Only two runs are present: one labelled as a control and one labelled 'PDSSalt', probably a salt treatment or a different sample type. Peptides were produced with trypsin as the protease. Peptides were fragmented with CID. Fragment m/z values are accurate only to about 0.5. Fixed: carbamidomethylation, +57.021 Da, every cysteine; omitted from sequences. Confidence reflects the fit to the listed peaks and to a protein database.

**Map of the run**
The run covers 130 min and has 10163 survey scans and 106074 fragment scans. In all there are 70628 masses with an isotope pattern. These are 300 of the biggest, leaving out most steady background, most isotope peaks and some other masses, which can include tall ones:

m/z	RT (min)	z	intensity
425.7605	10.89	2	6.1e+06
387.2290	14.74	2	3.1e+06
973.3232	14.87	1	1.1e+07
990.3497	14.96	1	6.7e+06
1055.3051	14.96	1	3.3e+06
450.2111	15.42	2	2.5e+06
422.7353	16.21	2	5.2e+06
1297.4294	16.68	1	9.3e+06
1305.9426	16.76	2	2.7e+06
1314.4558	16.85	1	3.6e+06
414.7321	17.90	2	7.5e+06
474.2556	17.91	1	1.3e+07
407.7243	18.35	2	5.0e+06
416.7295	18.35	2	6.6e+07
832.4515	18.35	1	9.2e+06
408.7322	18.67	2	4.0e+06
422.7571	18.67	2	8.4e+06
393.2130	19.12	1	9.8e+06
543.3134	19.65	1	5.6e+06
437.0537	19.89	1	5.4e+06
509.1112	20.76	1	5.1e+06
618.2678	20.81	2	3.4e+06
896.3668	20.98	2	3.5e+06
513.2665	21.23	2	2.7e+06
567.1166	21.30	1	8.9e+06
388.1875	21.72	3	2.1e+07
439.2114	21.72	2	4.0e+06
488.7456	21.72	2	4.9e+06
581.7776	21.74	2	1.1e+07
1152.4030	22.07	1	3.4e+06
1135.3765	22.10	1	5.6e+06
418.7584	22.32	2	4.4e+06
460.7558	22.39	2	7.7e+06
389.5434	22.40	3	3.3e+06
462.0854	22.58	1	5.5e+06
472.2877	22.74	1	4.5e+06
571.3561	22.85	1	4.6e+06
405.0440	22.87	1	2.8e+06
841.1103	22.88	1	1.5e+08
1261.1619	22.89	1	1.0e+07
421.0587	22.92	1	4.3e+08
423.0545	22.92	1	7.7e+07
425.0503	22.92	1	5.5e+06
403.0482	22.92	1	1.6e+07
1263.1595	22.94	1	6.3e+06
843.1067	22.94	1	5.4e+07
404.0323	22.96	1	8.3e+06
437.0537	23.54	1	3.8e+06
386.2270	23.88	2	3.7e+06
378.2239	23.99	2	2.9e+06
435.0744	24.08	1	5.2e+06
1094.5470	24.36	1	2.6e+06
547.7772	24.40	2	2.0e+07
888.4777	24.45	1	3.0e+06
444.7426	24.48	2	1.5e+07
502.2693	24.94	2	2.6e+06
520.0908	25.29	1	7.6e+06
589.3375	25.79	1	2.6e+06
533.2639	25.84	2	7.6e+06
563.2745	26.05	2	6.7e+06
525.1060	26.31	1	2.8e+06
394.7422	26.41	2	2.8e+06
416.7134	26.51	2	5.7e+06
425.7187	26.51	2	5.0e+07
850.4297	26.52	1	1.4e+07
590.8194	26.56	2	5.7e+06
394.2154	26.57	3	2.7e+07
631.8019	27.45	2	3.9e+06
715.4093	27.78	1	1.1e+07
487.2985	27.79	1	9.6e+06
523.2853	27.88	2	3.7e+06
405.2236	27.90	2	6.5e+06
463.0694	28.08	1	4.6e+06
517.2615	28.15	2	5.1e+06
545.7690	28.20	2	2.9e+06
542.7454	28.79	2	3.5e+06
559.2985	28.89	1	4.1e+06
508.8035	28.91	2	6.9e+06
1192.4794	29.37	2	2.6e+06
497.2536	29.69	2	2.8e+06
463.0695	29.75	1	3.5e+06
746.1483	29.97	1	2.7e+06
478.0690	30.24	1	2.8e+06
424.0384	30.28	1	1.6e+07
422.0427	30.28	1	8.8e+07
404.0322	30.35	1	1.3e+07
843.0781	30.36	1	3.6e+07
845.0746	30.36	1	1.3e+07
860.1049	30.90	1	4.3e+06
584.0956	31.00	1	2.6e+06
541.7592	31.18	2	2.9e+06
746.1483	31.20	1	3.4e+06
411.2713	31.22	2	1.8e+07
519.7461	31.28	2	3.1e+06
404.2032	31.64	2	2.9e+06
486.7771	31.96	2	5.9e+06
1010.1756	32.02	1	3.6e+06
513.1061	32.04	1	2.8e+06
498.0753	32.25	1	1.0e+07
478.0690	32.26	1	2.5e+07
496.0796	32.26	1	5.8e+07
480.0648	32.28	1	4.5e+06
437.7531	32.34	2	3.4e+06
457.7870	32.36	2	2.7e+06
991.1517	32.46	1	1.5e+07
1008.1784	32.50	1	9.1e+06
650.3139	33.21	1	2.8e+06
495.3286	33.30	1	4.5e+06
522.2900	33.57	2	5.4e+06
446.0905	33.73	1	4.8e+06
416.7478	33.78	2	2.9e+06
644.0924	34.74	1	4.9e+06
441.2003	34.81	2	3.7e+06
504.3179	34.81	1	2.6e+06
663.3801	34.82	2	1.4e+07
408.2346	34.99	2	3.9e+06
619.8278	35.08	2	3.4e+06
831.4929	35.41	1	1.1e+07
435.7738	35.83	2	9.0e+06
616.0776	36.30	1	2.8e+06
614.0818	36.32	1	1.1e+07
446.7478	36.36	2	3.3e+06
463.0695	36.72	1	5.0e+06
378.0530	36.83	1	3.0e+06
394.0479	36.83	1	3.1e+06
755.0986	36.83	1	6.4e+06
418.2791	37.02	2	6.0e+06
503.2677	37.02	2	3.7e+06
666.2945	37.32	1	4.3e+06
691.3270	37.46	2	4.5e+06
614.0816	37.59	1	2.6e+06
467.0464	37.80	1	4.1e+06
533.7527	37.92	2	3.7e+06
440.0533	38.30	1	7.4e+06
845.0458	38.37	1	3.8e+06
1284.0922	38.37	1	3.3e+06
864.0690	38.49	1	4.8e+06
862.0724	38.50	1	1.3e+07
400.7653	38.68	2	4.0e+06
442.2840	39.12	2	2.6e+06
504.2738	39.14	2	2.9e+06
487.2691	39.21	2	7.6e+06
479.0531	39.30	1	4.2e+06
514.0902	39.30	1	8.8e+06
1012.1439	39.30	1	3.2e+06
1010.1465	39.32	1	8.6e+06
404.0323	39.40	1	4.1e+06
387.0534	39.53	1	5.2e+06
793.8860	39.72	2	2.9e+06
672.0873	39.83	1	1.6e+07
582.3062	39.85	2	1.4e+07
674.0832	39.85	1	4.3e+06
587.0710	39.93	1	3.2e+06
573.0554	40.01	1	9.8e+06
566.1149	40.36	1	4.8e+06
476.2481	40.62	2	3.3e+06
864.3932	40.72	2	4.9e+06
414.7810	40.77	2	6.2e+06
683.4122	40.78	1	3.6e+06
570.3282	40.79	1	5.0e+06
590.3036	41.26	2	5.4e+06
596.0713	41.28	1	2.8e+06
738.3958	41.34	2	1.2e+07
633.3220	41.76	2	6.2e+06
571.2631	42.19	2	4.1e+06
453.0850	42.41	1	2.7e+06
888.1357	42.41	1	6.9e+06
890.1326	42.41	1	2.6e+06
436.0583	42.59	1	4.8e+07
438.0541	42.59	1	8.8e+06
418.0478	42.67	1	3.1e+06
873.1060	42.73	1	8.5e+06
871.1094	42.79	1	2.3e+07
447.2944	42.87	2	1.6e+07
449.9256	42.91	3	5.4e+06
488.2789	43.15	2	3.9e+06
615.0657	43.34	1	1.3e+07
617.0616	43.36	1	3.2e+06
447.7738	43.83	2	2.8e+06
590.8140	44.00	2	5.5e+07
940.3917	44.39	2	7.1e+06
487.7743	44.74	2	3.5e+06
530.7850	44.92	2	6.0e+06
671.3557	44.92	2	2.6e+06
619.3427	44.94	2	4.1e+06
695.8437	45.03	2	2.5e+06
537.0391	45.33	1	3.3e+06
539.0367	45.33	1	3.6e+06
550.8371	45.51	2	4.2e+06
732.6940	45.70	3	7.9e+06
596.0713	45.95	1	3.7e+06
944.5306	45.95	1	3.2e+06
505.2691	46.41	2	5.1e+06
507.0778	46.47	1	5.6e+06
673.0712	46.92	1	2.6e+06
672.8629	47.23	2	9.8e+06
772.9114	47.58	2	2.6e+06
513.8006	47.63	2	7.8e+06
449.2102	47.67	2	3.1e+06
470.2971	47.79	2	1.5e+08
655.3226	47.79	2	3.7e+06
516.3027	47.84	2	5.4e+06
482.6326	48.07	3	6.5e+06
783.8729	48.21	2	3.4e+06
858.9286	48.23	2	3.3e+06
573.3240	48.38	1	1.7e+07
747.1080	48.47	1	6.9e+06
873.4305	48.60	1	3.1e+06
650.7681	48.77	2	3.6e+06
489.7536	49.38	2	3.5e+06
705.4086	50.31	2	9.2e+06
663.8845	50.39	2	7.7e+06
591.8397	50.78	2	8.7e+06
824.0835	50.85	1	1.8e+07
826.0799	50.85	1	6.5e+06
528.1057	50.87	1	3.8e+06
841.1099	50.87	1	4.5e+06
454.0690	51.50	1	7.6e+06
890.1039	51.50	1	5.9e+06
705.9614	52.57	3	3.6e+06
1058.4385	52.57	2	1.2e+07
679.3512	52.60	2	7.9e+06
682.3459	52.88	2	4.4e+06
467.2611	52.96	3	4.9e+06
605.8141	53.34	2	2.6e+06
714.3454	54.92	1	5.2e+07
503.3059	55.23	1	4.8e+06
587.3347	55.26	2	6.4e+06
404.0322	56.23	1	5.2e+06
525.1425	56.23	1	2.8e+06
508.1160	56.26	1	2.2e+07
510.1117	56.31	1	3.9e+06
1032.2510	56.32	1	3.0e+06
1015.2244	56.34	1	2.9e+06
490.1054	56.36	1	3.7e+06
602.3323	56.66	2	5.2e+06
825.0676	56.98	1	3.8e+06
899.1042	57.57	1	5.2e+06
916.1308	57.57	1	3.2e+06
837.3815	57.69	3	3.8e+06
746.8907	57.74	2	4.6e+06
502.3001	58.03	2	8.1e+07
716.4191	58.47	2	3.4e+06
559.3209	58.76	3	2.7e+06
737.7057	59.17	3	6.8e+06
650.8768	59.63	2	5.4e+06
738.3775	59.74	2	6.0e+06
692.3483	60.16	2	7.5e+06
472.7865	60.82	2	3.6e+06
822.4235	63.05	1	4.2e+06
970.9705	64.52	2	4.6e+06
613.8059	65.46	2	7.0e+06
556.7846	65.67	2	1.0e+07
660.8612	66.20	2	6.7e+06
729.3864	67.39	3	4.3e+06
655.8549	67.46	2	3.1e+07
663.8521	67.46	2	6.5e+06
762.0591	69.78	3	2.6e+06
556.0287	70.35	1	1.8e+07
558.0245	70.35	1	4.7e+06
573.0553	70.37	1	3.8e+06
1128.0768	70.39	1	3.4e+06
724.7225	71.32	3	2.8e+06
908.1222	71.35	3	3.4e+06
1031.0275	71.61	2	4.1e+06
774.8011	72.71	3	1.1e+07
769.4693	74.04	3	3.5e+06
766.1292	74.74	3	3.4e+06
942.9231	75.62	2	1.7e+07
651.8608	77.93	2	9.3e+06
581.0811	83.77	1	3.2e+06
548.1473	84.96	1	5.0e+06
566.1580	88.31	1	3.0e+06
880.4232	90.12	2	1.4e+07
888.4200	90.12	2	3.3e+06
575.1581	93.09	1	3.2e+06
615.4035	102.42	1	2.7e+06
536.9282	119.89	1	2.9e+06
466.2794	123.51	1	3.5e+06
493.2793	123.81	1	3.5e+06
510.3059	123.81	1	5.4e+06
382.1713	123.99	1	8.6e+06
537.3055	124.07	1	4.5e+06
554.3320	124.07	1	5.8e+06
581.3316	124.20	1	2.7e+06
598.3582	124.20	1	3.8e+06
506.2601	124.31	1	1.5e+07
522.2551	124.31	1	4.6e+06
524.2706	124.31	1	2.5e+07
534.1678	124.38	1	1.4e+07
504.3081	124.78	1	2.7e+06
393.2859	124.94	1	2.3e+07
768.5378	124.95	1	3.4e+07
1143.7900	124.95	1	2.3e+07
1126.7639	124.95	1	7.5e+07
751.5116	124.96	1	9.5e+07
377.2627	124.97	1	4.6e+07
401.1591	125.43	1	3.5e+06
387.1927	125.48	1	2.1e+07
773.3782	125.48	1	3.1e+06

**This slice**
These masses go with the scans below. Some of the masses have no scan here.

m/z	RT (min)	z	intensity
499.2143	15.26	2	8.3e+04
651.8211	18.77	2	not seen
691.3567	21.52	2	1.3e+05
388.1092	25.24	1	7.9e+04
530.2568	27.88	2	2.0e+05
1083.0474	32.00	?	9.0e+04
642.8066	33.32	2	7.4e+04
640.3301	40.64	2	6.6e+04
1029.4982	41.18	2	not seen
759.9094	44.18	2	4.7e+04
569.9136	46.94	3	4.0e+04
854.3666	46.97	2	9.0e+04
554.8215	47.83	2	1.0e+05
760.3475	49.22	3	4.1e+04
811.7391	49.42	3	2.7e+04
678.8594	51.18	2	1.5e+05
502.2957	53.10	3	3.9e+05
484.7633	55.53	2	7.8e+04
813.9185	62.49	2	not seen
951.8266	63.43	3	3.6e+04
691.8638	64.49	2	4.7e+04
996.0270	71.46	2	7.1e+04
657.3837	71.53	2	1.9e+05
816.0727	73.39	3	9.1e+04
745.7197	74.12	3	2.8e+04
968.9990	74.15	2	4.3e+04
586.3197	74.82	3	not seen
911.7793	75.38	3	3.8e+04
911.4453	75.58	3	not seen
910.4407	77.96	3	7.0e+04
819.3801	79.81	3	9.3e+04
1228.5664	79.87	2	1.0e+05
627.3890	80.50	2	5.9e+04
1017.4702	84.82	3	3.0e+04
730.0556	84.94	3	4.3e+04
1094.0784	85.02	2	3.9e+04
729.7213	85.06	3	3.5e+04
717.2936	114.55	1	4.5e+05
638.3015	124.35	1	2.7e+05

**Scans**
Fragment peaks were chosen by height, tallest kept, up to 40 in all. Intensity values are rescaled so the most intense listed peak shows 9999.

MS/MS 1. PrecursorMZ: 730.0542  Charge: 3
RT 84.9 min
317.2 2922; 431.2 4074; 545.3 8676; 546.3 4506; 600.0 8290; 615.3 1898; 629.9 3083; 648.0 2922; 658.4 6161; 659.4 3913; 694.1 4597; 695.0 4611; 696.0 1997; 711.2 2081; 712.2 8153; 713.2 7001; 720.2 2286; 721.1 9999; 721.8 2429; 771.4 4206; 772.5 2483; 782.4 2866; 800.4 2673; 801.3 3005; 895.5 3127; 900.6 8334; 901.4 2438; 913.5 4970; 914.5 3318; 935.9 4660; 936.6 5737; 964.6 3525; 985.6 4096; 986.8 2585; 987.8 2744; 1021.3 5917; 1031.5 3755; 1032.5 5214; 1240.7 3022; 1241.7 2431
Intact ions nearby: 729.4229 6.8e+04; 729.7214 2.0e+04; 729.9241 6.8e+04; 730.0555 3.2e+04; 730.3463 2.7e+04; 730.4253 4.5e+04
Sequence: DVGQETTATDVTQILNLAVAK at M+1 (prob. 0.60)
Ion assignments:
y3 317.2
y6 615.3
b17++ 900.6
b18++ 935.9
b19++ 985.6
b20++ 1021.3
y14-H2O++ 720.2
b14-H2O++ or b14-NH3++ 721.8

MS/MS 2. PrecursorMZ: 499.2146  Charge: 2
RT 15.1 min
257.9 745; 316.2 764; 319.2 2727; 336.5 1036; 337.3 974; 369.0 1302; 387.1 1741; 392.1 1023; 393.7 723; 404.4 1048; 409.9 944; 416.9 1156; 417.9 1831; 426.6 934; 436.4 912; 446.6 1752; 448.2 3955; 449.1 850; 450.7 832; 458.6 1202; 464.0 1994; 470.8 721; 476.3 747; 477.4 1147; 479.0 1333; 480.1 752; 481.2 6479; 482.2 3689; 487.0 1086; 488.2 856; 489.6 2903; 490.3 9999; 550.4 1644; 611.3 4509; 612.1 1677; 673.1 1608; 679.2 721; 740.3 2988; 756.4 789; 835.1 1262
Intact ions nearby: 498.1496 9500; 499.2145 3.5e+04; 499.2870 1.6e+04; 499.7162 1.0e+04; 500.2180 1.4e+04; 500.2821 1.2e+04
Sequence: AGEEYESGR (prob. 0.99)
Ion assignments:
y3 319.2
y4 448.2
y5 611.3
y6 740.3
b3 257.9
b4 387.1
b6 679.2
b4-H2O 369.0
prec-H2O++ 490.3
y4 iso1 449.1
y5 iso1 612.1

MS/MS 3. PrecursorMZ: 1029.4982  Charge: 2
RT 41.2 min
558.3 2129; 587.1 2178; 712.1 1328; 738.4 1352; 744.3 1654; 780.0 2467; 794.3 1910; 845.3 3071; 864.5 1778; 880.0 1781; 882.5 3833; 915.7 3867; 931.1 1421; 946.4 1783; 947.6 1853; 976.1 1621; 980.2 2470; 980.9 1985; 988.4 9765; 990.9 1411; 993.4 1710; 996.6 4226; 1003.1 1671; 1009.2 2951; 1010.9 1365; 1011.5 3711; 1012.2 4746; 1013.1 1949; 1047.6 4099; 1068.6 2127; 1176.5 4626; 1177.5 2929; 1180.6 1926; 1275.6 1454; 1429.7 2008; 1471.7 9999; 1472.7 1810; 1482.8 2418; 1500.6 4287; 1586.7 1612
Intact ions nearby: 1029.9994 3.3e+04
Sequence: VEATADPVVETTTDAPAGDAK (prob. 0.99)
Ion assignments:
y6 558.3
y8 744.3
y9 845.3
y10 946.4
y11 1047.6
y12 1176.5
y13 1275.6
y15 1471.7
y16 1586.7
y18++ 880.0
y19++ 915.7
y20++ 980.2
b6 587.1
b9 882.5
b10 1011.5
b14 1429.7
b15 1500.6
b9-H2O 864.5
b10-H2O 993.4
b15-H2O 1482.8
y12 iso1 1177.5
y15 iso1 1472.7

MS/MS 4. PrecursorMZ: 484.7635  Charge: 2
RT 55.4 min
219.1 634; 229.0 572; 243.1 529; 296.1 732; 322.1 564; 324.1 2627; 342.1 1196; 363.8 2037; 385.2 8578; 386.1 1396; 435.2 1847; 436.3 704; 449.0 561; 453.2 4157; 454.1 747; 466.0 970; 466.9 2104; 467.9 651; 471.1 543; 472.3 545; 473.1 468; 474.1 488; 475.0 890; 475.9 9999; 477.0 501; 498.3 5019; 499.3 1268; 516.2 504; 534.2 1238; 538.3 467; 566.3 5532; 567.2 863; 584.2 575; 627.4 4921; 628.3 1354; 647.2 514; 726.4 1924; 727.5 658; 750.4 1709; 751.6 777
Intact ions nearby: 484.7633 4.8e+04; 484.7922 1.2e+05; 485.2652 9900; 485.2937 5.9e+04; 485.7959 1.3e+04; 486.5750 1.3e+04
Sequence: AFDTVIFR (prob. 0.98)
Ion assignments:
y2 322.1
y6 750.4
b2 219.1
b6 647.2
y3 or b4 435.2
b5 or y4 534.2
prec-H2O++ 475.9
y6 iso1 751.6

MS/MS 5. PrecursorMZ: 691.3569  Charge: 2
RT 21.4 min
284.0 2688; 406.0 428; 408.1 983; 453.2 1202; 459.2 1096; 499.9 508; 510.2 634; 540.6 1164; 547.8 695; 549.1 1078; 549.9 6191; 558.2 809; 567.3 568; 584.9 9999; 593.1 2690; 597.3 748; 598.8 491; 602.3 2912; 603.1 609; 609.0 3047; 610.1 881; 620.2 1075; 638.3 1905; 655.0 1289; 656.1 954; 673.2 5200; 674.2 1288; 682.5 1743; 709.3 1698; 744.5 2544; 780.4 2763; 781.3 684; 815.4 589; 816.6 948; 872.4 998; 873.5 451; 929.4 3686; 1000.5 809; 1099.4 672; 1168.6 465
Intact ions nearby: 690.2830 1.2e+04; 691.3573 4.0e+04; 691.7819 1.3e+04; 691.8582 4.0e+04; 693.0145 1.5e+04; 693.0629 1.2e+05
Sequence: AAAPAAGGAAAPAAESK (prob. 0.99)
Ion assignments:
y6 602.3
y7 673.2
y8 744.5
y9 815.4
y9++ 408.1
y10 872.4
y11 929.4
y12 1000.5
y14 1168.6
y14++ 584.9
b6 453.2
b7 510.2
b8 567.3
b9 638.3
b10 709.3
b11 780.4
b9-H2O or y15++ 620.2
prec-H2O++ 682.5
y6 iso1 603.1
y7 iso1 674.2
b11 iso1 781.3
y10 iso1 873.5

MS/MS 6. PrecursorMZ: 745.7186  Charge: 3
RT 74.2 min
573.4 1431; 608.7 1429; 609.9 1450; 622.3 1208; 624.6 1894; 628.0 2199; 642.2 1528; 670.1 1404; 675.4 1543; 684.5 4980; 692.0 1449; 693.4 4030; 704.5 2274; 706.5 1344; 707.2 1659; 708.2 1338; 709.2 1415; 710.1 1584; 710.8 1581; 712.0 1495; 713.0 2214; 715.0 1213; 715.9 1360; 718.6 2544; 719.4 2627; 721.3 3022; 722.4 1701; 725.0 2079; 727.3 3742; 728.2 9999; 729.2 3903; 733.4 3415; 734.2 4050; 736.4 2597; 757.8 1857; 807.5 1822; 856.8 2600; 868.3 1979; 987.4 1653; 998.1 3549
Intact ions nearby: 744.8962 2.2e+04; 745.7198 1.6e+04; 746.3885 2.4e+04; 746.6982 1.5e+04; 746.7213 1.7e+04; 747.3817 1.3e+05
Sequence: SATEMDRPVPVAIFVVNFDK (prob. 0.90)
Ion assignments:
y5 622.3
y6 721.3
y7 868.3
y18+++ 693.4
b12++ 628.0
b13++ 684.5
b14++ 757.8
b15++ 807.5
b16++ 856.8
b9 or b18++ 987.4
y6 iso1 722.4

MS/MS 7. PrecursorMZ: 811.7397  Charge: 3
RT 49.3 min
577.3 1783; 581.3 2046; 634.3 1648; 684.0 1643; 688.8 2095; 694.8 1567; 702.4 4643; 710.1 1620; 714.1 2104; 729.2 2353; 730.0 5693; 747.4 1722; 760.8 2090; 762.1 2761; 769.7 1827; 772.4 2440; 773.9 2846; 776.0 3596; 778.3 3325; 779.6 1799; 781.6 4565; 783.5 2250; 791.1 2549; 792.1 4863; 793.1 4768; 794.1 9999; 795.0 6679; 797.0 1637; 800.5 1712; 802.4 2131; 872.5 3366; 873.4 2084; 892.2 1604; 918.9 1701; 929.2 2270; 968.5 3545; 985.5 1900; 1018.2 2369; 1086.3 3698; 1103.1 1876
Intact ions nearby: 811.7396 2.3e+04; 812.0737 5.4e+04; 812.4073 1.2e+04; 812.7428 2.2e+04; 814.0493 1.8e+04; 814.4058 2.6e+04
Sequence: VYTKPQGQQPDFGDPVVLSSDR (prob. 0.90)
Ion assignments:
y5 577.3
y8 872.5
y13++ 702.4
y20++ 1086.3
b14++ 781.6
b17++ 929.2
b18++ 985.5
y8 iso1 873.4

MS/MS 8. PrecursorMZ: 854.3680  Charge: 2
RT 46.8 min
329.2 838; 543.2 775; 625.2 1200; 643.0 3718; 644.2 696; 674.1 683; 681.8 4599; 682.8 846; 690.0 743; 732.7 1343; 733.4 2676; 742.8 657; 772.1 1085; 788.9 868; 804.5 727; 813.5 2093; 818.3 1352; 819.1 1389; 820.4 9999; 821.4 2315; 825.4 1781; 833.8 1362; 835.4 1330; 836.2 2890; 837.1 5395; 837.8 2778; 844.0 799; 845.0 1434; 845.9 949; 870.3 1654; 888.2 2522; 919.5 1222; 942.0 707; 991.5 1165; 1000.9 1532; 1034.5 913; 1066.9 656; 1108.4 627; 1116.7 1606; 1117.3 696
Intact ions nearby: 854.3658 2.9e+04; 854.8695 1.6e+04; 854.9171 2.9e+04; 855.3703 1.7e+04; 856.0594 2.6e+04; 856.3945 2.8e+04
Sequence: EDTPACDVPGFENTR (prob. 0.90)
Ion assignments:
y7 820.4
y8 919.5
y9 1034.5
y12++ 681.8
b6 674.1
b8 888.2
b8-H2O 870.3
y7 iso1 821.4

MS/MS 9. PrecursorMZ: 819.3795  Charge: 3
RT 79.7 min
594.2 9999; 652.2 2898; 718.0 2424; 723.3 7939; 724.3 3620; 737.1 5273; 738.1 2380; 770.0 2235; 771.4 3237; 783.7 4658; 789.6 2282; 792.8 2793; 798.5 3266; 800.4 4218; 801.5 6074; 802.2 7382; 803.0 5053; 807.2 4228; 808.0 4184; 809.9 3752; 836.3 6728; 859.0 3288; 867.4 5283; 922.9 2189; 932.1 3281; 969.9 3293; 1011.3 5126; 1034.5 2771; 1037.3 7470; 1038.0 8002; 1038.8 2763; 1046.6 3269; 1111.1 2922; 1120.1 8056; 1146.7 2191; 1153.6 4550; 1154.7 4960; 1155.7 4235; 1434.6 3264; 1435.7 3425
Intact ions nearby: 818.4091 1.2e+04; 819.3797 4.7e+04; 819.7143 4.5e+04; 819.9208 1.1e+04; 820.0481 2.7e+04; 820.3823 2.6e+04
Sequence: VELGTGTTDANMDEWLEGTAFAK (prob. 0.60)
Ion assignments:
y6 594.2
y7 723.3
y8 836.3
b14 1434.6
b14++ 718.0
b16++ 867.4
b17++ 932.1
b19++ 1011.3
b20++ 1046.6
b21++ 1120.1
b17-H2O++ 922.9
b21-H2O++ 1111.1
b22-H2O++ 1146.7
y7 iso1 724.3
b14 iso1 1435.7

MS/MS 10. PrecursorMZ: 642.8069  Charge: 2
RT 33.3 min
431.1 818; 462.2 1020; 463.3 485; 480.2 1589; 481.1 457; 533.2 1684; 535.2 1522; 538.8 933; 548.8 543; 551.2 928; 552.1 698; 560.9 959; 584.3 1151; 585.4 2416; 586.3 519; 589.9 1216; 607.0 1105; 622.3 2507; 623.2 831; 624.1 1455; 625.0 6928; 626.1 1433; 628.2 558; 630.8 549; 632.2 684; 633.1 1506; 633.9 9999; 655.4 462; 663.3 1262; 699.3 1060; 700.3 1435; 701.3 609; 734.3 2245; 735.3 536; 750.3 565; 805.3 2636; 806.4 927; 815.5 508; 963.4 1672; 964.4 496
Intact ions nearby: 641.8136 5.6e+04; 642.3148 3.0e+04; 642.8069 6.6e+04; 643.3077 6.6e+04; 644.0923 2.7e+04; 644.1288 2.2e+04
Sequence: (pyro)-QPIGTAAQGSEDK (prob. 0.99)
Ion assignments:
y5 535.2
y6 663.3
y7 734.3
y8 805.3
y10 963.4
y11++ 538.8
b5 480.2
b6 551.2
b7 622.3
b8 750.3
b5-H2O 462.2
b6-H2O 533.2
prec-H2O++ 633.9
b5 iso1 481.1
b7 iso1 623.2
y7 iso1 735.3
y8 iso1 806.4
y10 iso1 964.4

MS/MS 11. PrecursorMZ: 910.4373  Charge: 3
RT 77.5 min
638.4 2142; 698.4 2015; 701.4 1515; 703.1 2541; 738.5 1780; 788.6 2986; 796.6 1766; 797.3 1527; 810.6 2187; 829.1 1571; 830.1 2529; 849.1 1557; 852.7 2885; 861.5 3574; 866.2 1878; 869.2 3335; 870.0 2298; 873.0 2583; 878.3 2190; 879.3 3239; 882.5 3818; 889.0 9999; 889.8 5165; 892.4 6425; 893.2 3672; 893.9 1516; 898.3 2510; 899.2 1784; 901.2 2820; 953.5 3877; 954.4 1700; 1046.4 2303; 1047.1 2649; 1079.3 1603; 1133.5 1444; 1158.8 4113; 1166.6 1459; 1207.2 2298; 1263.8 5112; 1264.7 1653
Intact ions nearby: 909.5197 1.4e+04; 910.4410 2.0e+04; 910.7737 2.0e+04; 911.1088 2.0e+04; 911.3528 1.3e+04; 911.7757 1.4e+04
Sequence: ISSVNAMSALCEATGANVSEVSYAIGK (prob. 0.90)
Ion assignments:
y6 638.4
y9 953.5
y11 1166.6
y14++ 698.4
y17++ 878.3
b9 861.5
b18++ 889.0
b21++ 1046.4
b24++ 1207.2
b25++ or b12 1263.8
y9 iso1 954.4

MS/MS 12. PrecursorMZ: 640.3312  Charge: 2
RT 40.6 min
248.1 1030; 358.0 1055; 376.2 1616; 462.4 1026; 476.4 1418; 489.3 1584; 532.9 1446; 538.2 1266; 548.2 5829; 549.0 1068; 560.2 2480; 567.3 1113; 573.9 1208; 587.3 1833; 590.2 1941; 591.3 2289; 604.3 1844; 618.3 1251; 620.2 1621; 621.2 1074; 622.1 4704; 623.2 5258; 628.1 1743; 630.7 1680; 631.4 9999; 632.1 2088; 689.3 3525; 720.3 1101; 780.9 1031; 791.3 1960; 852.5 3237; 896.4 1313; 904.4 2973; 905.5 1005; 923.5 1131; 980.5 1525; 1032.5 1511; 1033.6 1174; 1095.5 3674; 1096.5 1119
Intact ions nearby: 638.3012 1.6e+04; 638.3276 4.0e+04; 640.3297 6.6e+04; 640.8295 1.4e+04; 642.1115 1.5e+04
Sequence: ALDQYEALQTK (prob. 0.99)
Ion assignments:
y2 248.1
y3 376.2
y4 489.3
y6 689.3
y7 852.5
y8 980.5
y9 1095.5
y9++ 548.2
b5 591.3
b6 720.3
b7 791.3
b8 904.4
b9 1032.5
prec-H2O++ 631.4
b8 iso1 905.5
b9 iso1 1033.6
y9 iso1 1096.5

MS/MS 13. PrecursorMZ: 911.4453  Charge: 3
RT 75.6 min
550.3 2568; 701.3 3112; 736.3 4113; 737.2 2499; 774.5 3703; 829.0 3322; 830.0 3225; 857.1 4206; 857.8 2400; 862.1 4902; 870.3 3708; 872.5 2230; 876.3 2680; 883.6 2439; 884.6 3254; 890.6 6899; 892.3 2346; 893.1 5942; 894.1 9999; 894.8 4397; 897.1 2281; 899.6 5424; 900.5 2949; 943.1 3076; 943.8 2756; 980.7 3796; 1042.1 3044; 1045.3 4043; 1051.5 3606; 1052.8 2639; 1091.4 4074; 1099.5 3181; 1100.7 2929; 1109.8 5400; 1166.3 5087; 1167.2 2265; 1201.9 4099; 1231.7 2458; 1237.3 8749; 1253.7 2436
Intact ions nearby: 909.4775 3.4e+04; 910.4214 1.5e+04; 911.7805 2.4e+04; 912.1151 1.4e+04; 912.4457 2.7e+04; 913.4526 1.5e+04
Sequence: CVAALEEAGVEYELVPINFGTGEHK (prob. 0.45) / CVAALEEAGVEYEIVPINFGTGEHK (prob. 0.45)
Ion assignments, assuming the first:
y10 1099.5
y10++ 550.3
y18++ 980.7
y19++ 1045.3
y20++ 1109.8
y21++ 1166.3
y22++ 1201.9
y23++ 1237.3
y8-NH3 872.5
b16-H2O++ 857.1

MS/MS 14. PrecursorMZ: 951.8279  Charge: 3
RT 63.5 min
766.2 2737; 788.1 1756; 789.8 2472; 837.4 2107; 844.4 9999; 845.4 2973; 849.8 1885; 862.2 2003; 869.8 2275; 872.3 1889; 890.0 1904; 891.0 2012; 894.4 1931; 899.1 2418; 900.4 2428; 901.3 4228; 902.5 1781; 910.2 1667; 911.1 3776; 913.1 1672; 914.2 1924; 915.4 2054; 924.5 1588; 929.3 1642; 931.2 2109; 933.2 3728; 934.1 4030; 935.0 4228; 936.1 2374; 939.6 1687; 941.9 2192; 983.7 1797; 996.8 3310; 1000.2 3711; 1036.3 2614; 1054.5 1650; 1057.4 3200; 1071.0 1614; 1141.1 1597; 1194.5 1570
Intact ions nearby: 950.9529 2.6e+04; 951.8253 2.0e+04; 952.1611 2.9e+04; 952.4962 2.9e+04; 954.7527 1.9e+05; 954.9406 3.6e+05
Sequence: VTVTQLAAAGAAGGPSGGTTGAGGVPSADVSLR (prob. 0.60)
Ion assignments:
y8 844.4
y11 1057.4
y21++ 900.4
y26++ 1071.0
b12 1054.5
b22++ 899.1
b9-H2O 837.4
b10-H2O 894.4
y10 or y24++ 1000.2
y8 iso1 845.4

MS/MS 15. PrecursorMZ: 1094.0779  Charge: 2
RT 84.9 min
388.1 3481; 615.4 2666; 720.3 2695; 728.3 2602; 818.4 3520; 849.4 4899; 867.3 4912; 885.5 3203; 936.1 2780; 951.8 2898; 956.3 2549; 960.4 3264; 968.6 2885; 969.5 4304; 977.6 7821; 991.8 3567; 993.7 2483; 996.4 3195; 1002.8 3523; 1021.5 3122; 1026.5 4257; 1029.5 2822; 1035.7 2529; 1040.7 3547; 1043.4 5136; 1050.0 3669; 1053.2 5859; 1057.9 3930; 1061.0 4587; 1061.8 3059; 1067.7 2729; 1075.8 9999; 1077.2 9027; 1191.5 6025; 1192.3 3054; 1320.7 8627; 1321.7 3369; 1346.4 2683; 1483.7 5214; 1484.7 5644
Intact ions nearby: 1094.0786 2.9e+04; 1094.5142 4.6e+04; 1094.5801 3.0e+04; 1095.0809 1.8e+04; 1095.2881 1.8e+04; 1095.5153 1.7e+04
Sequence: DVGQETTATDVTQILNLAVAK (prob. 0.90)
Ion assignments:
y4 388.1
y6 615.4
y7 728.3
y9 969.5
b13 1346.4
y9-H2O 951.8
y14-H2O++ 720.3

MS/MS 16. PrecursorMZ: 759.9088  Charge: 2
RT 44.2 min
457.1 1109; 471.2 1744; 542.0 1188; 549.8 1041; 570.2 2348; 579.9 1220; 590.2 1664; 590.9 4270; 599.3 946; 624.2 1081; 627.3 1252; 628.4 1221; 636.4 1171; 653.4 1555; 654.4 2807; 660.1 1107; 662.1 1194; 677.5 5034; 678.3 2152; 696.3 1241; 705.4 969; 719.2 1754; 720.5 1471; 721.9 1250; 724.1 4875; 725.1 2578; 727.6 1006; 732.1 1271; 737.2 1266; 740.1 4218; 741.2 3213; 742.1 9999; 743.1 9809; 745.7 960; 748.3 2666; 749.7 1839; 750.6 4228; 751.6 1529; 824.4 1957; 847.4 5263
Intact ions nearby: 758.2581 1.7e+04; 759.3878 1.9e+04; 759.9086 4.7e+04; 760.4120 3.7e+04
Sequence: LGTVTTVVASSADAAR (prob. 0.90)
Ion assignments:
y6 590.2
y7 677.5
y8 748.3
y9 847.4
b7-H2O 654.4
b9-H2O 824.4
prec-H2O++ 750.6

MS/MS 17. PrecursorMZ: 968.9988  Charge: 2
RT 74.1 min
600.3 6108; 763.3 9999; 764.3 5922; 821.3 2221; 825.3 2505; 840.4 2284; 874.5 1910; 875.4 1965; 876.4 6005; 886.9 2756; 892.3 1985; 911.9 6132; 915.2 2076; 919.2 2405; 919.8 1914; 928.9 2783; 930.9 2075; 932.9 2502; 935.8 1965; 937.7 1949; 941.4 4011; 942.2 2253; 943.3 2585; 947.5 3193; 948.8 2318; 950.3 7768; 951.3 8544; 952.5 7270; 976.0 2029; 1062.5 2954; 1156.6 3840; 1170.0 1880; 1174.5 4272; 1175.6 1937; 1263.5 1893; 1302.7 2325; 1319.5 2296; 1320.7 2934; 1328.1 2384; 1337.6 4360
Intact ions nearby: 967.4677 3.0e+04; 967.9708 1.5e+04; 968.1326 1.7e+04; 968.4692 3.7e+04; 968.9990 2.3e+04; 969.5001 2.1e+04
Sequence: GTVVFVANSWIYPNVDR (prob. 0.90)
Ion assignments:
y5 600.3
y6 763.3
y7 876.4
y8 1062.5
y10 1263.5
y14++ 840.4
b9 875.4
b11 1174.5
b12 1337.6
b11-H2O 1156.6
b12-H2O 1319.5
b12-NH3 1320.7
y6 iso1 764.3
b11 iso1 1175.6

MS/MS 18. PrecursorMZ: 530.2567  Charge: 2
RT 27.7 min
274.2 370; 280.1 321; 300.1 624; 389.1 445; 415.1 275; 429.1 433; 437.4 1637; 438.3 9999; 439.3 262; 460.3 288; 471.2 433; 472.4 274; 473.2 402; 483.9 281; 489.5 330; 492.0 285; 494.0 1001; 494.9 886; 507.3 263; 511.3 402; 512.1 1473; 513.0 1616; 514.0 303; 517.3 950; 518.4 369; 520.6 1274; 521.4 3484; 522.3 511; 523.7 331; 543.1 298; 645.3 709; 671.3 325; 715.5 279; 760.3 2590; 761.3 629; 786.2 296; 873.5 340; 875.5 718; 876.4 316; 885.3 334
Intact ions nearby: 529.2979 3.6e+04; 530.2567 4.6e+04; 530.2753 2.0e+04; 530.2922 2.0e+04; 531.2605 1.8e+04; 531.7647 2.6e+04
Sequence: DAIDQGADVR (prob. 0.99)
Ion assignments:
y2 274.2
y3 389.1
y4 460.3
y5 517.3
y6 645.3
y7 760.3
y8 873.5
y8++ 437.4
b3 300.1
b4 415.1
b7 671.3
b9 885.3
prec-H2O++ 521.4
y5 iso1 518.4
y7 iso1 761.3

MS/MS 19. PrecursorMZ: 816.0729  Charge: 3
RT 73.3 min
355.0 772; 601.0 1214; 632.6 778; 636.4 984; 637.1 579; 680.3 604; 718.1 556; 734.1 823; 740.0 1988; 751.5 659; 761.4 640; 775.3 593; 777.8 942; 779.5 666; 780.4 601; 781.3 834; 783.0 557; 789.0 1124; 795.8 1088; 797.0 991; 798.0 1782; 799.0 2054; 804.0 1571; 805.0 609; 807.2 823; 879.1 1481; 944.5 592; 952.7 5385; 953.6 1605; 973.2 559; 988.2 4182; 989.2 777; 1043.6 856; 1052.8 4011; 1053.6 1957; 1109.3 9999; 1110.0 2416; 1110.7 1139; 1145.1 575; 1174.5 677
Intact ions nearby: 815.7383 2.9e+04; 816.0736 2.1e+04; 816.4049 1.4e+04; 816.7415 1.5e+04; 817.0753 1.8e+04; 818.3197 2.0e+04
Sequence: VELEAFENEIATHETTIEELK at M+1 (prob. 0.90)
Ion assignments:
y10++ 601.0
y11++ 636.4
y15++ 879.1
y16++ 952.7
y17++ 988.2
y18++ 1052.8
y19++ 1109.3
y19+++ 740.0
y20+++ 783.0
b10 1174.5
b14++ 807.2
y8-H2O 944.5
b14-H2O++ 798.0
y18-H2O++ or b9-H2O 1043.6

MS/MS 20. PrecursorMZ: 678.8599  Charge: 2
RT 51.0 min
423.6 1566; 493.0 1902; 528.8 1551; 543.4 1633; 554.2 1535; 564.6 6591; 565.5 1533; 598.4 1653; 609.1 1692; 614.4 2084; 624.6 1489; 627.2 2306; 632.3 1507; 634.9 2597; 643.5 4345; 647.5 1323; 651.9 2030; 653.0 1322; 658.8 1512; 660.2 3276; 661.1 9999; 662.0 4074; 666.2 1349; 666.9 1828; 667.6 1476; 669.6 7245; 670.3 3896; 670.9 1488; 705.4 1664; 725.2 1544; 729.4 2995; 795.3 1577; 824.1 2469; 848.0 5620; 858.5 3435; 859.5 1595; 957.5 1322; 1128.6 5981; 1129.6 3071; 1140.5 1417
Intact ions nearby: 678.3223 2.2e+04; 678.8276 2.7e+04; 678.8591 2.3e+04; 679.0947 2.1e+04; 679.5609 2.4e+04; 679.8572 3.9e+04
Sequence: NNPIDQLSLSAGK (prob. 0.90)
Ion assignments:
y11 1128.6
y11++ 564.6
b5 554.2
b7 795.3
prec-H2O++ 669.6
y11 iso1 1129.6

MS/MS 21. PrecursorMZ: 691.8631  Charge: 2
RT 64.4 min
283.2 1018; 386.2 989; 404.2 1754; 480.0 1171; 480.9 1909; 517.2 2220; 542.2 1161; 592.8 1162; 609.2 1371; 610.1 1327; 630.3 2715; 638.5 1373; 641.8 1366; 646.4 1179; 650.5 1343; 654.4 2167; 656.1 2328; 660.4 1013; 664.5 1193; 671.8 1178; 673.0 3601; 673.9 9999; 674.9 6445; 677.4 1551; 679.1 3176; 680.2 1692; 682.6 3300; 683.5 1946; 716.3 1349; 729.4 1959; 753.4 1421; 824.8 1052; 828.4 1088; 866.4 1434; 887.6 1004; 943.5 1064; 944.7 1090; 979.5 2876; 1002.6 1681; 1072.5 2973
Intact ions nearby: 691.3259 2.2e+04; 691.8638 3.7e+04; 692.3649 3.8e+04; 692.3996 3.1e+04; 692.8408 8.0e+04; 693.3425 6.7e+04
Sequence: YFEDVVLLEQK (prob. 0.99)
Ion assignments:
y3 404.2
y4 517.2
y5 630.3
y6 729.4
y7 828.4
y8 943.5
y9 1072.5
b6 753.4
b7 866.4
b8 979.5
y3-H2O 386.2
a2 283.2
prec-H2O++ 682.6

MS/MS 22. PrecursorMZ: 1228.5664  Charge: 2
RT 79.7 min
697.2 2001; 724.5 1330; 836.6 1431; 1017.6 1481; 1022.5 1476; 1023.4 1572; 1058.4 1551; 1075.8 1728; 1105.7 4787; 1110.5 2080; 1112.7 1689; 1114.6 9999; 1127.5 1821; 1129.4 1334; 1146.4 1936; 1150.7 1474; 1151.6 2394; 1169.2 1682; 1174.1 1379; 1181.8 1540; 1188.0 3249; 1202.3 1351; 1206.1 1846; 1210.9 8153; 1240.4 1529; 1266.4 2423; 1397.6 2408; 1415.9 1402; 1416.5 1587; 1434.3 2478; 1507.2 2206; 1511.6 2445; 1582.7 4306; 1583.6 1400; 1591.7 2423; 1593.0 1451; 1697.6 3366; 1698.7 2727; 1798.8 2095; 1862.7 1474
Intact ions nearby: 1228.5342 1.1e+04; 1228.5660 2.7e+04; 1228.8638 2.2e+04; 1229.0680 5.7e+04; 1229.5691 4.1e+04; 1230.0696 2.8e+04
Sequence: VELGTGTTDANMDEWLEGTAFAK (prob. 0.99)
Ion assignments:
y8 836.6
y9 1022.5
y10 1151.6
y11 1266.4
y12 1397.6
y13 1511.6
y14 1582.7
y15 1697.6
y16 1798.8
y21++ 1114.6
b14 1434.3
b17 1862.7
y21-H2O++ 1105.7
b14-H2O 1416.5
y14 iso1 1583.6
y15 iso1 1698.7

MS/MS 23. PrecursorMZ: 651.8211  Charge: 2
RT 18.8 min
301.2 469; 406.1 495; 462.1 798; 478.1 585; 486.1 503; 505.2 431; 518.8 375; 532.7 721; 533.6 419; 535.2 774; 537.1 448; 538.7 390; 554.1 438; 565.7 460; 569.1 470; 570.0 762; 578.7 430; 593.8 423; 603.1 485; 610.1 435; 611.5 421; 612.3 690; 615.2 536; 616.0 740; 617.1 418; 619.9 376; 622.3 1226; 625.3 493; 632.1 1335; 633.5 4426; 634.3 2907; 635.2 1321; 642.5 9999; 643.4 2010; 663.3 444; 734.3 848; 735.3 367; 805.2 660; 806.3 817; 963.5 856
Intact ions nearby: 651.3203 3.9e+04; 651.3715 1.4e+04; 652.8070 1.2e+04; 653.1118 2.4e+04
Sequence: QPIGTAAQGSEDK at M+1 (prob. 0.99)
Ion assignments:
y4 478.1
y5 535.2
y6 663.3
y7 734.3
y8 805.2
y10 963.5
y11++ 538.7
b7-NH3 622.3
b9-H2O 806.3
prec-H2O++ 642.5
y7 iso1 735.3

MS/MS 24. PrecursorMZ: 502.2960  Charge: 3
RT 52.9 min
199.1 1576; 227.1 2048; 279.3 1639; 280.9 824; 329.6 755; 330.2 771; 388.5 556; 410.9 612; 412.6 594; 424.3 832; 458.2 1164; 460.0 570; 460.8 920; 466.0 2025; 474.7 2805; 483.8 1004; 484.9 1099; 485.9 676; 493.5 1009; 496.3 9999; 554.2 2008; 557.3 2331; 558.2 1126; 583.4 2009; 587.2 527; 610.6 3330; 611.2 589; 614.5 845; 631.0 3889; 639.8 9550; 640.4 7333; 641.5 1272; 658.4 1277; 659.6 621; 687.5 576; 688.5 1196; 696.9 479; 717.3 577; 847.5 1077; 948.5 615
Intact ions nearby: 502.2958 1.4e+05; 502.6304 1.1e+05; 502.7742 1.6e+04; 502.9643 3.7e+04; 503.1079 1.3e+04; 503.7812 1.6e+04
Sequence: LILAHDLATPAELK (prob. 0.50) / LLLAHDLATPAELK (prob. 0.50)
Ion assignments, assuming the first:
y5 557.3
y5++ 279.3
y6 658.4
y6++ 329.6
y11++ 583.4
y12++ 639.8
y13++ 696.9
b2 227.1
b8 847.5
b8++ 424.3
b9 948.5
b9++ 474.7
y12-H2O++ 631.0
y13-H2O++ 687.5
b9-H2O++ 466.0
b12-H2O++ 614.5
a2 199.1
prec-H2O+++ 496.3
y5 iso1 558.2
y6 iso1 659.6

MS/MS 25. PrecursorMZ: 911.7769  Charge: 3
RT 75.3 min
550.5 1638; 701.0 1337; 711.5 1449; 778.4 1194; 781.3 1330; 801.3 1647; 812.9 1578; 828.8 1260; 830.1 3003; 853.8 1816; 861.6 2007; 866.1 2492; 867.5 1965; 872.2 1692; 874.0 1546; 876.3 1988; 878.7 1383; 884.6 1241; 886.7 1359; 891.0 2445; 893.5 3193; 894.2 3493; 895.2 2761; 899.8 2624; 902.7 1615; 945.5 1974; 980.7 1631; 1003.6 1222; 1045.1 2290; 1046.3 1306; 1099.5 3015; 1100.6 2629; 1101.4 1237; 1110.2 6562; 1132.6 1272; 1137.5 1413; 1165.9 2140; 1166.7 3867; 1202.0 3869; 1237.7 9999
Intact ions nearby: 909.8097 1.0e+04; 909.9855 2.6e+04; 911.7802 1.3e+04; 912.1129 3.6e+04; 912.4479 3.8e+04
Sequence: CVAALEEAGVEYELVPIN(deam)FGTGEHK (prob. 0.40) / CVAALEEAGVEYEIVPIN(deam)FGTGEHK (prob. 0.40)
Ion assignments, assuming the first:
y9 1003.6
y15++ 867.5
y17++ 945.5
y20++ 1110.2
y21++ 1166.7
y21+++ 778.4
y22++ 1202.0
y23++ 1237.7
b13++ 711.5
b16++ 866.1
b21++ 1132.6

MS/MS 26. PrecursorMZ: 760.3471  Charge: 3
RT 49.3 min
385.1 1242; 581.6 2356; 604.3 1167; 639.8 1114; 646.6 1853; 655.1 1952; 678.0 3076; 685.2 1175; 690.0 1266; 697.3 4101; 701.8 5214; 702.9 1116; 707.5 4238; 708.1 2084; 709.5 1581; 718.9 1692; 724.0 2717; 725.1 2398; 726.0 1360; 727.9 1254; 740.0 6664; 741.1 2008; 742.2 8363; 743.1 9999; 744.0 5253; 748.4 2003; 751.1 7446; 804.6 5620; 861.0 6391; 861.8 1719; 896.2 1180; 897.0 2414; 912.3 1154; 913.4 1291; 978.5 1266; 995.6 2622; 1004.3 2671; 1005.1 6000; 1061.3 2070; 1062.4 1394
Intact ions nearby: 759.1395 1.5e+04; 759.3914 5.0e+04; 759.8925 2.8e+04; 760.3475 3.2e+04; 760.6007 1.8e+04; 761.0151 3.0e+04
Sequence: SAIDTALVDGECNTMEKPGDR (prob. 0.90)
Ion assignments:
y10++ 604.3
y12++ 697.3
y14++ 804.6
y15++ 861.0
y18++ 1004.3
y19++ 1061.3
b19++ or y18-H2O++ 995.6

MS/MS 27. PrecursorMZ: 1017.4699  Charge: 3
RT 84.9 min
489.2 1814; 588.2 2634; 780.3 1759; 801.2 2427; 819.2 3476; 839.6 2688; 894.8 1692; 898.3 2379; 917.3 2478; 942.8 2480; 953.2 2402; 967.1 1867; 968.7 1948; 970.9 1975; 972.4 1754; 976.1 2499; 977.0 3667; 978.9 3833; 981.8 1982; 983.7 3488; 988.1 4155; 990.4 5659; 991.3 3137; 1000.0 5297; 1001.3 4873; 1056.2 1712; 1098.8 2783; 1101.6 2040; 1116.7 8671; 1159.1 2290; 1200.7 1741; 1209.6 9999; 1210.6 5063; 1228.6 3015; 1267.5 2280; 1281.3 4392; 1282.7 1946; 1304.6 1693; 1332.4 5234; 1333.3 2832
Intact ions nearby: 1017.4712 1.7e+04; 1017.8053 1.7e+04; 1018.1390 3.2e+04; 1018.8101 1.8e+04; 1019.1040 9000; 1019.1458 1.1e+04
Sequence: MDATAN(deam)DVPSEFDVQGYPTLYFVTPSGK (prob. 0.45)
Ion assignments:
y5 489.2
y6 588.2
y8 898.3
y11 1209.6
y20++ 1116.7
b8 819.2
b16++ 839.6
b24++ 1332.4
b8-H2O 801.2
y23++ or b23++ 1281.3
y11 iso1 1210.6

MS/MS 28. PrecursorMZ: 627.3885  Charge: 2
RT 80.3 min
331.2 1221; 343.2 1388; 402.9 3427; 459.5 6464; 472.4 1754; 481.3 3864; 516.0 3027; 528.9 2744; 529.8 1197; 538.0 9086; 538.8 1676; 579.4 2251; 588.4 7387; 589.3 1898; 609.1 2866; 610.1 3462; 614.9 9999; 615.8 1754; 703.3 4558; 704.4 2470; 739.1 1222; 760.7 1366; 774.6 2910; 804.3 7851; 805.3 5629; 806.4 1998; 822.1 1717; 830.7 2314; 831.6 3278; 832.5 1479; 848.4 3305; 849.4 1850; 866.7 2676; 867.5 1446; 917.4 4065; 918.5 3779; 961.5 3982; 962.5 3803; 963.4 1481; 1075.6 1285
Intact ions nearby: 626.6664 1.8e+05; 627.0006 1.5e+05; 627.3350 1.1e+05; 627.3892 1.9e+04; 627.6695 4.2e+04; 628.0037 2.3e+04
Sequence: TLEELLVLVPK (prob. 0.45)
Ion assignments:
y3 343.2

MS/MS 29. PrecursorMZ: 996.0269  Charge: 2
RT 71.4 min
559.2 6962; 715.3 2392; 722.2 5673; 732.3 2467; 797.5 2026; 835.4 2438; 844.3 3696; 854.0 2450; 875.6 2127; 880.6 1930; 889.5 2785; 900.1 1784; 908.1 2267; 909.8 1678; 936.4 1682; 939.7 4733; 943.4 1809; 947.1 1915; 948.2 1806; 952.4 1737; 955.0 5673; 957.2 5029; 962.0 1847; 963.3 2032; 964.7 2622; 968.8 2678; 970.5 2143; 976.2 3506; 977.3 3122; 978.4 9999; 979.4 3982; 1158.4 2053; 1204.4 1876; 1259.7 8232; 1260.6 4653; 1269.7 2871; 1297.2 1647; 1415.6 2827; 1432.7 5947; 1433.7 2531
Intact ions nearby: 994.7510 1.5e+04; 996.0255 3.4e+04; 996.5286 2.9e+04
Sequence: LQVNNYPTLLLYPAEDK (prob. 0.90)
Ion assignments:
y5 559.2
y6 722.2
y7 835.4
y11 1259.7
y15++ 875.6
y16++ 939.7
b6 732.3
b11 1269.7
b12 1432.7
b6-NH3 715.3
b12-NH3 1415.6
y11 iso1 1260.6
b12 iso1 1433.7

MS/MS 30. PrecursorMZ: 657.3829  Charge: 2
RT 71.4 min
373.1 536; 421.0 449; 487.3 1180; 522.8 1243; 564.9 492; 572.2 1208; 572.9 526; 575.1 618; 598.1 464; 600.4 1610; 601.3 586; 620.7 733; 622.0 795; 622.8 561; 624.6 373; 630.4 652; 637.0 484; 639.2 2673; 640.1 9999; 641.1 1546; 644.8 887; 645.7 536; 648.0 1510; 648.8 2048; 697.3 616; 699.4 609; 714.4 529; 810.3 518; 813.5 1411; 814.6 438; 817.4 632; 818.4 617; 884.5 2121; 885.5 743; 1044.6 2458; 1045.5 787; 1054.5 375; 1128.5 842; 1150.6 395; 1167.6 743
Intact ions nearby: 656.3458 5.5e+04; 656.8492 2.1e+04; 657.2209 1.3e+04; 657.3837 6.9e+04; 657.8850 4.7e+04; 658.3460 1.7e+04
Sequence: LGVCANVLNLLK (prob. 0.99)
Ion assignments:
y3 373.1
y4 487.3
y5 600.4
y6 699.4
y7 813.5
y8 884.5
y9 1044.6
y9++ 522.8
y10++ 572.2
b7 714.4
b10 1054.5
b11 1167.6
b6-NH3 598.1
b7-NH3 697.3
b8-NH3 810.3
b11-NH3 1150.6
y5 iso1 601.3
y7 iso1 814.6
y8 iso1 885.5
y9 iso1 1045.5

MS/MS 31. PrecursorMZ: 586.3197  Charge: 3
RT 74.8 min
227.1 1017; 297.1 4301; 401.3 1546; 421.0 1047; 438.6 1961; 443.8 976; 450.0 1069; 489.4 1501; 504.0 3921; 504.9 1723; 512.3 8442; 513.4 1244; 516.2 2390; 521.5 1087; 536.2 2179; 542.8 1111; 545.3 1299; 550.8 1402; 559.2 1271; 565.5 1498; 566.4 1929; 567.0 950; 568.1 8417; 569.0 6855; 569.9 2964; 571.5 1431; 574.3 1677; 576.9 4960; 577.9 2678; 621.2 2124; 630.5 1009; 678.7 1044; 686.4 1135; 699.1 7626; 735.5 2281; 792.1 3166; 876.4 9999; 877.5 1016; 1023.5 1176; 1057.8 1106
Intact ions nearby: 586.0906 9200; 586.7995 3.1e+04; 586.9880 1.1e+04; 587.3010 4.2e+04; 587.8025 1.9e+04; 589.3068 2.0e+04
Sequence: TREELIEAEVADLLR (prob. 0.75) / TREELIEAEVADLIR (prob. 0.25)
Ion assignments, assuming the first:
y3 401.3
y6 686.4
y8++ 443.8
b9++ 536.2
b12++ 678.7
b13++ 735.5
b14++ 792.1
b10-H2O++ 576.9
y4 or b4 516.2
b11++ or y11++ 621.2

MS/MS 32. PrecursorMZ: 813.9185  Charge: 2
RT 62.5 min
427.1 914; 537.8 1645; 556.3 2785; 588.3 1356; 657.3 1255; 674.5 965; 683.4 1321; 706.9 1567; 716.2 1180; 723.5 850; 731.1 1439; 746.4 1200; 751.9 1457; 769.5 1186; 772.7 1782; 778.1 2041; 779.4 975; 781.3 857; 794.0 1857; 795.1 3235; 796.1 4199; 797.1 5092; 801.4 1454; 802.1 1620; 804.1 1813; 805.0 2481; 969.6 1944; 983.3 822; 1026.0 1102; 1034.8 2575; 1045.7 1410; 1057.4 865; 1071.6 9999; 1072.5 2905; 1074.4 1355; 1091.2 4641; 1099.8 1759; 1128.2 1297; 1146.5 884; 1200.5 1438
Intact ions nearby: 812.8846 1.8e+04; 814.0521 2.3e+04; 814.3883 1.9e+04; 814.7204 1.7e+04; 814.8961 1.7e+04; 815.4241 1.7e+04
Sequence: DVVLEPDSALDAVQR (prob. 0.90)
Ion assignments:
y5 588.3
y10 1071.6
y11 1200.5
y12++ 657.3
y13++ 706.9
b5 556.3
y6-H2O 683.4
prec-H2O++ 805.0
y10 iso1 1072.5

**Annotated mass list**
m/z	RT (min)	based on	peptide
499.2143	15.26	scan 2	AGEEYESGR
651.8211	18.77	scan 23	QPIGTAAQGSEDK at M+1
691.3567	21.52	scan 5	AAAPAAGGAAAPAAESK
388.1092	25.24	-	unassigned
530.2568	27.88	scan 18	DAIDQGADVR
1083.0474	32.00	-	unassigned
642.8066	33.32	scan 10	(pyro)-QPIGTAAQGSEDK
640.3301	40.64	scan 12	ALDQYEALQTK
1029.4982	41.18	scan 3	VEATADPVVETTTDAPAGDAK
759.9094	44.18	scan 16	LGTVTTVVASSADAAR
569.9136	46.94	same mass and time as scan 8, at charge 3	EDTPACDVPGFENTR
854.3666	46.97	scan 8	EDTPACDVPGFENTR
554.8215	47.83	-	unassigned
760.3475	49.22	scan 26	SAIDTALVDGECNTMEKPGDR
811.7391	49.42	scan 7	VYTKPQGQQPDFGDPVVLSSDR
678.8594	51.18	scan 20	NNPIDQLSLSAGK
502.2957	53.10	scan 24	LILAHDLATPAELK (I or L uncertain)
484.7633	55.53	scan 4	AFDTVIFR
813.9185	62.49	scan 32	DVVLEPDSALDAVQR
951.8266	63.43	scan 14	VTVTQLAAAGAAGGPSGGTTGAGGVPSADVSLR (uncertain)
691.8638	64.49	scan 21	YFEDVVLLEQK
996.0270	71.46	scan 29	LQVNNYPTLLLYPAEDK
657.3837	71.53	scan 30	LGVCANVLNLLK
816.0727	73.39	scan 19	VELEAFENEIATHETTIEELK at M+1
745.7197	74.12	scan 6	SATEMDRPVPVAIFVVNFDK
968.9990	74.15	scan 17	GTVVFVANSWIYPNVDR
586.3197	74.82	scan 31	TREELIEAEVADLLR (I or L uncertain)
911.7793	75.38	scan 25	CVAALEEAGVEYELVPIN(deam)FGTGEHK (only a guess)
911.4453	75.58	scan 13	CVAALEEAGVEYELVPINFGTGEHK (I or L uncertain)
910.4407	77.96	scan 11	ISSVNAMSALCEATGANVSEVSYAIGK
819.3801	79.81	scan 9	VELGTGTTDANMDEWLEGTAFAK (uncertain)
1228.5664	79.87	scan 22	VELGTGTTDANMDEWLEGTAFAK
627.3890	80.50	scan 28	TLEELLVLVPK (only a guess)
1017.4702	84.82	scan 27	MDATAN(deam)DVPSEFDVQGYPTLYFVTPSGK (only a guess)
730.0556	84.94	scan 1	DVGQETTATDVTQILNLAVAK at M+1 (uncertain)
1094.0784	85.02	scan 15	DVGQETTATDVTQILNLAVAK
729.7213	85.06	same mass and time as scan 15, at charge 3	DVGQETTATDVTQILNLAVAK
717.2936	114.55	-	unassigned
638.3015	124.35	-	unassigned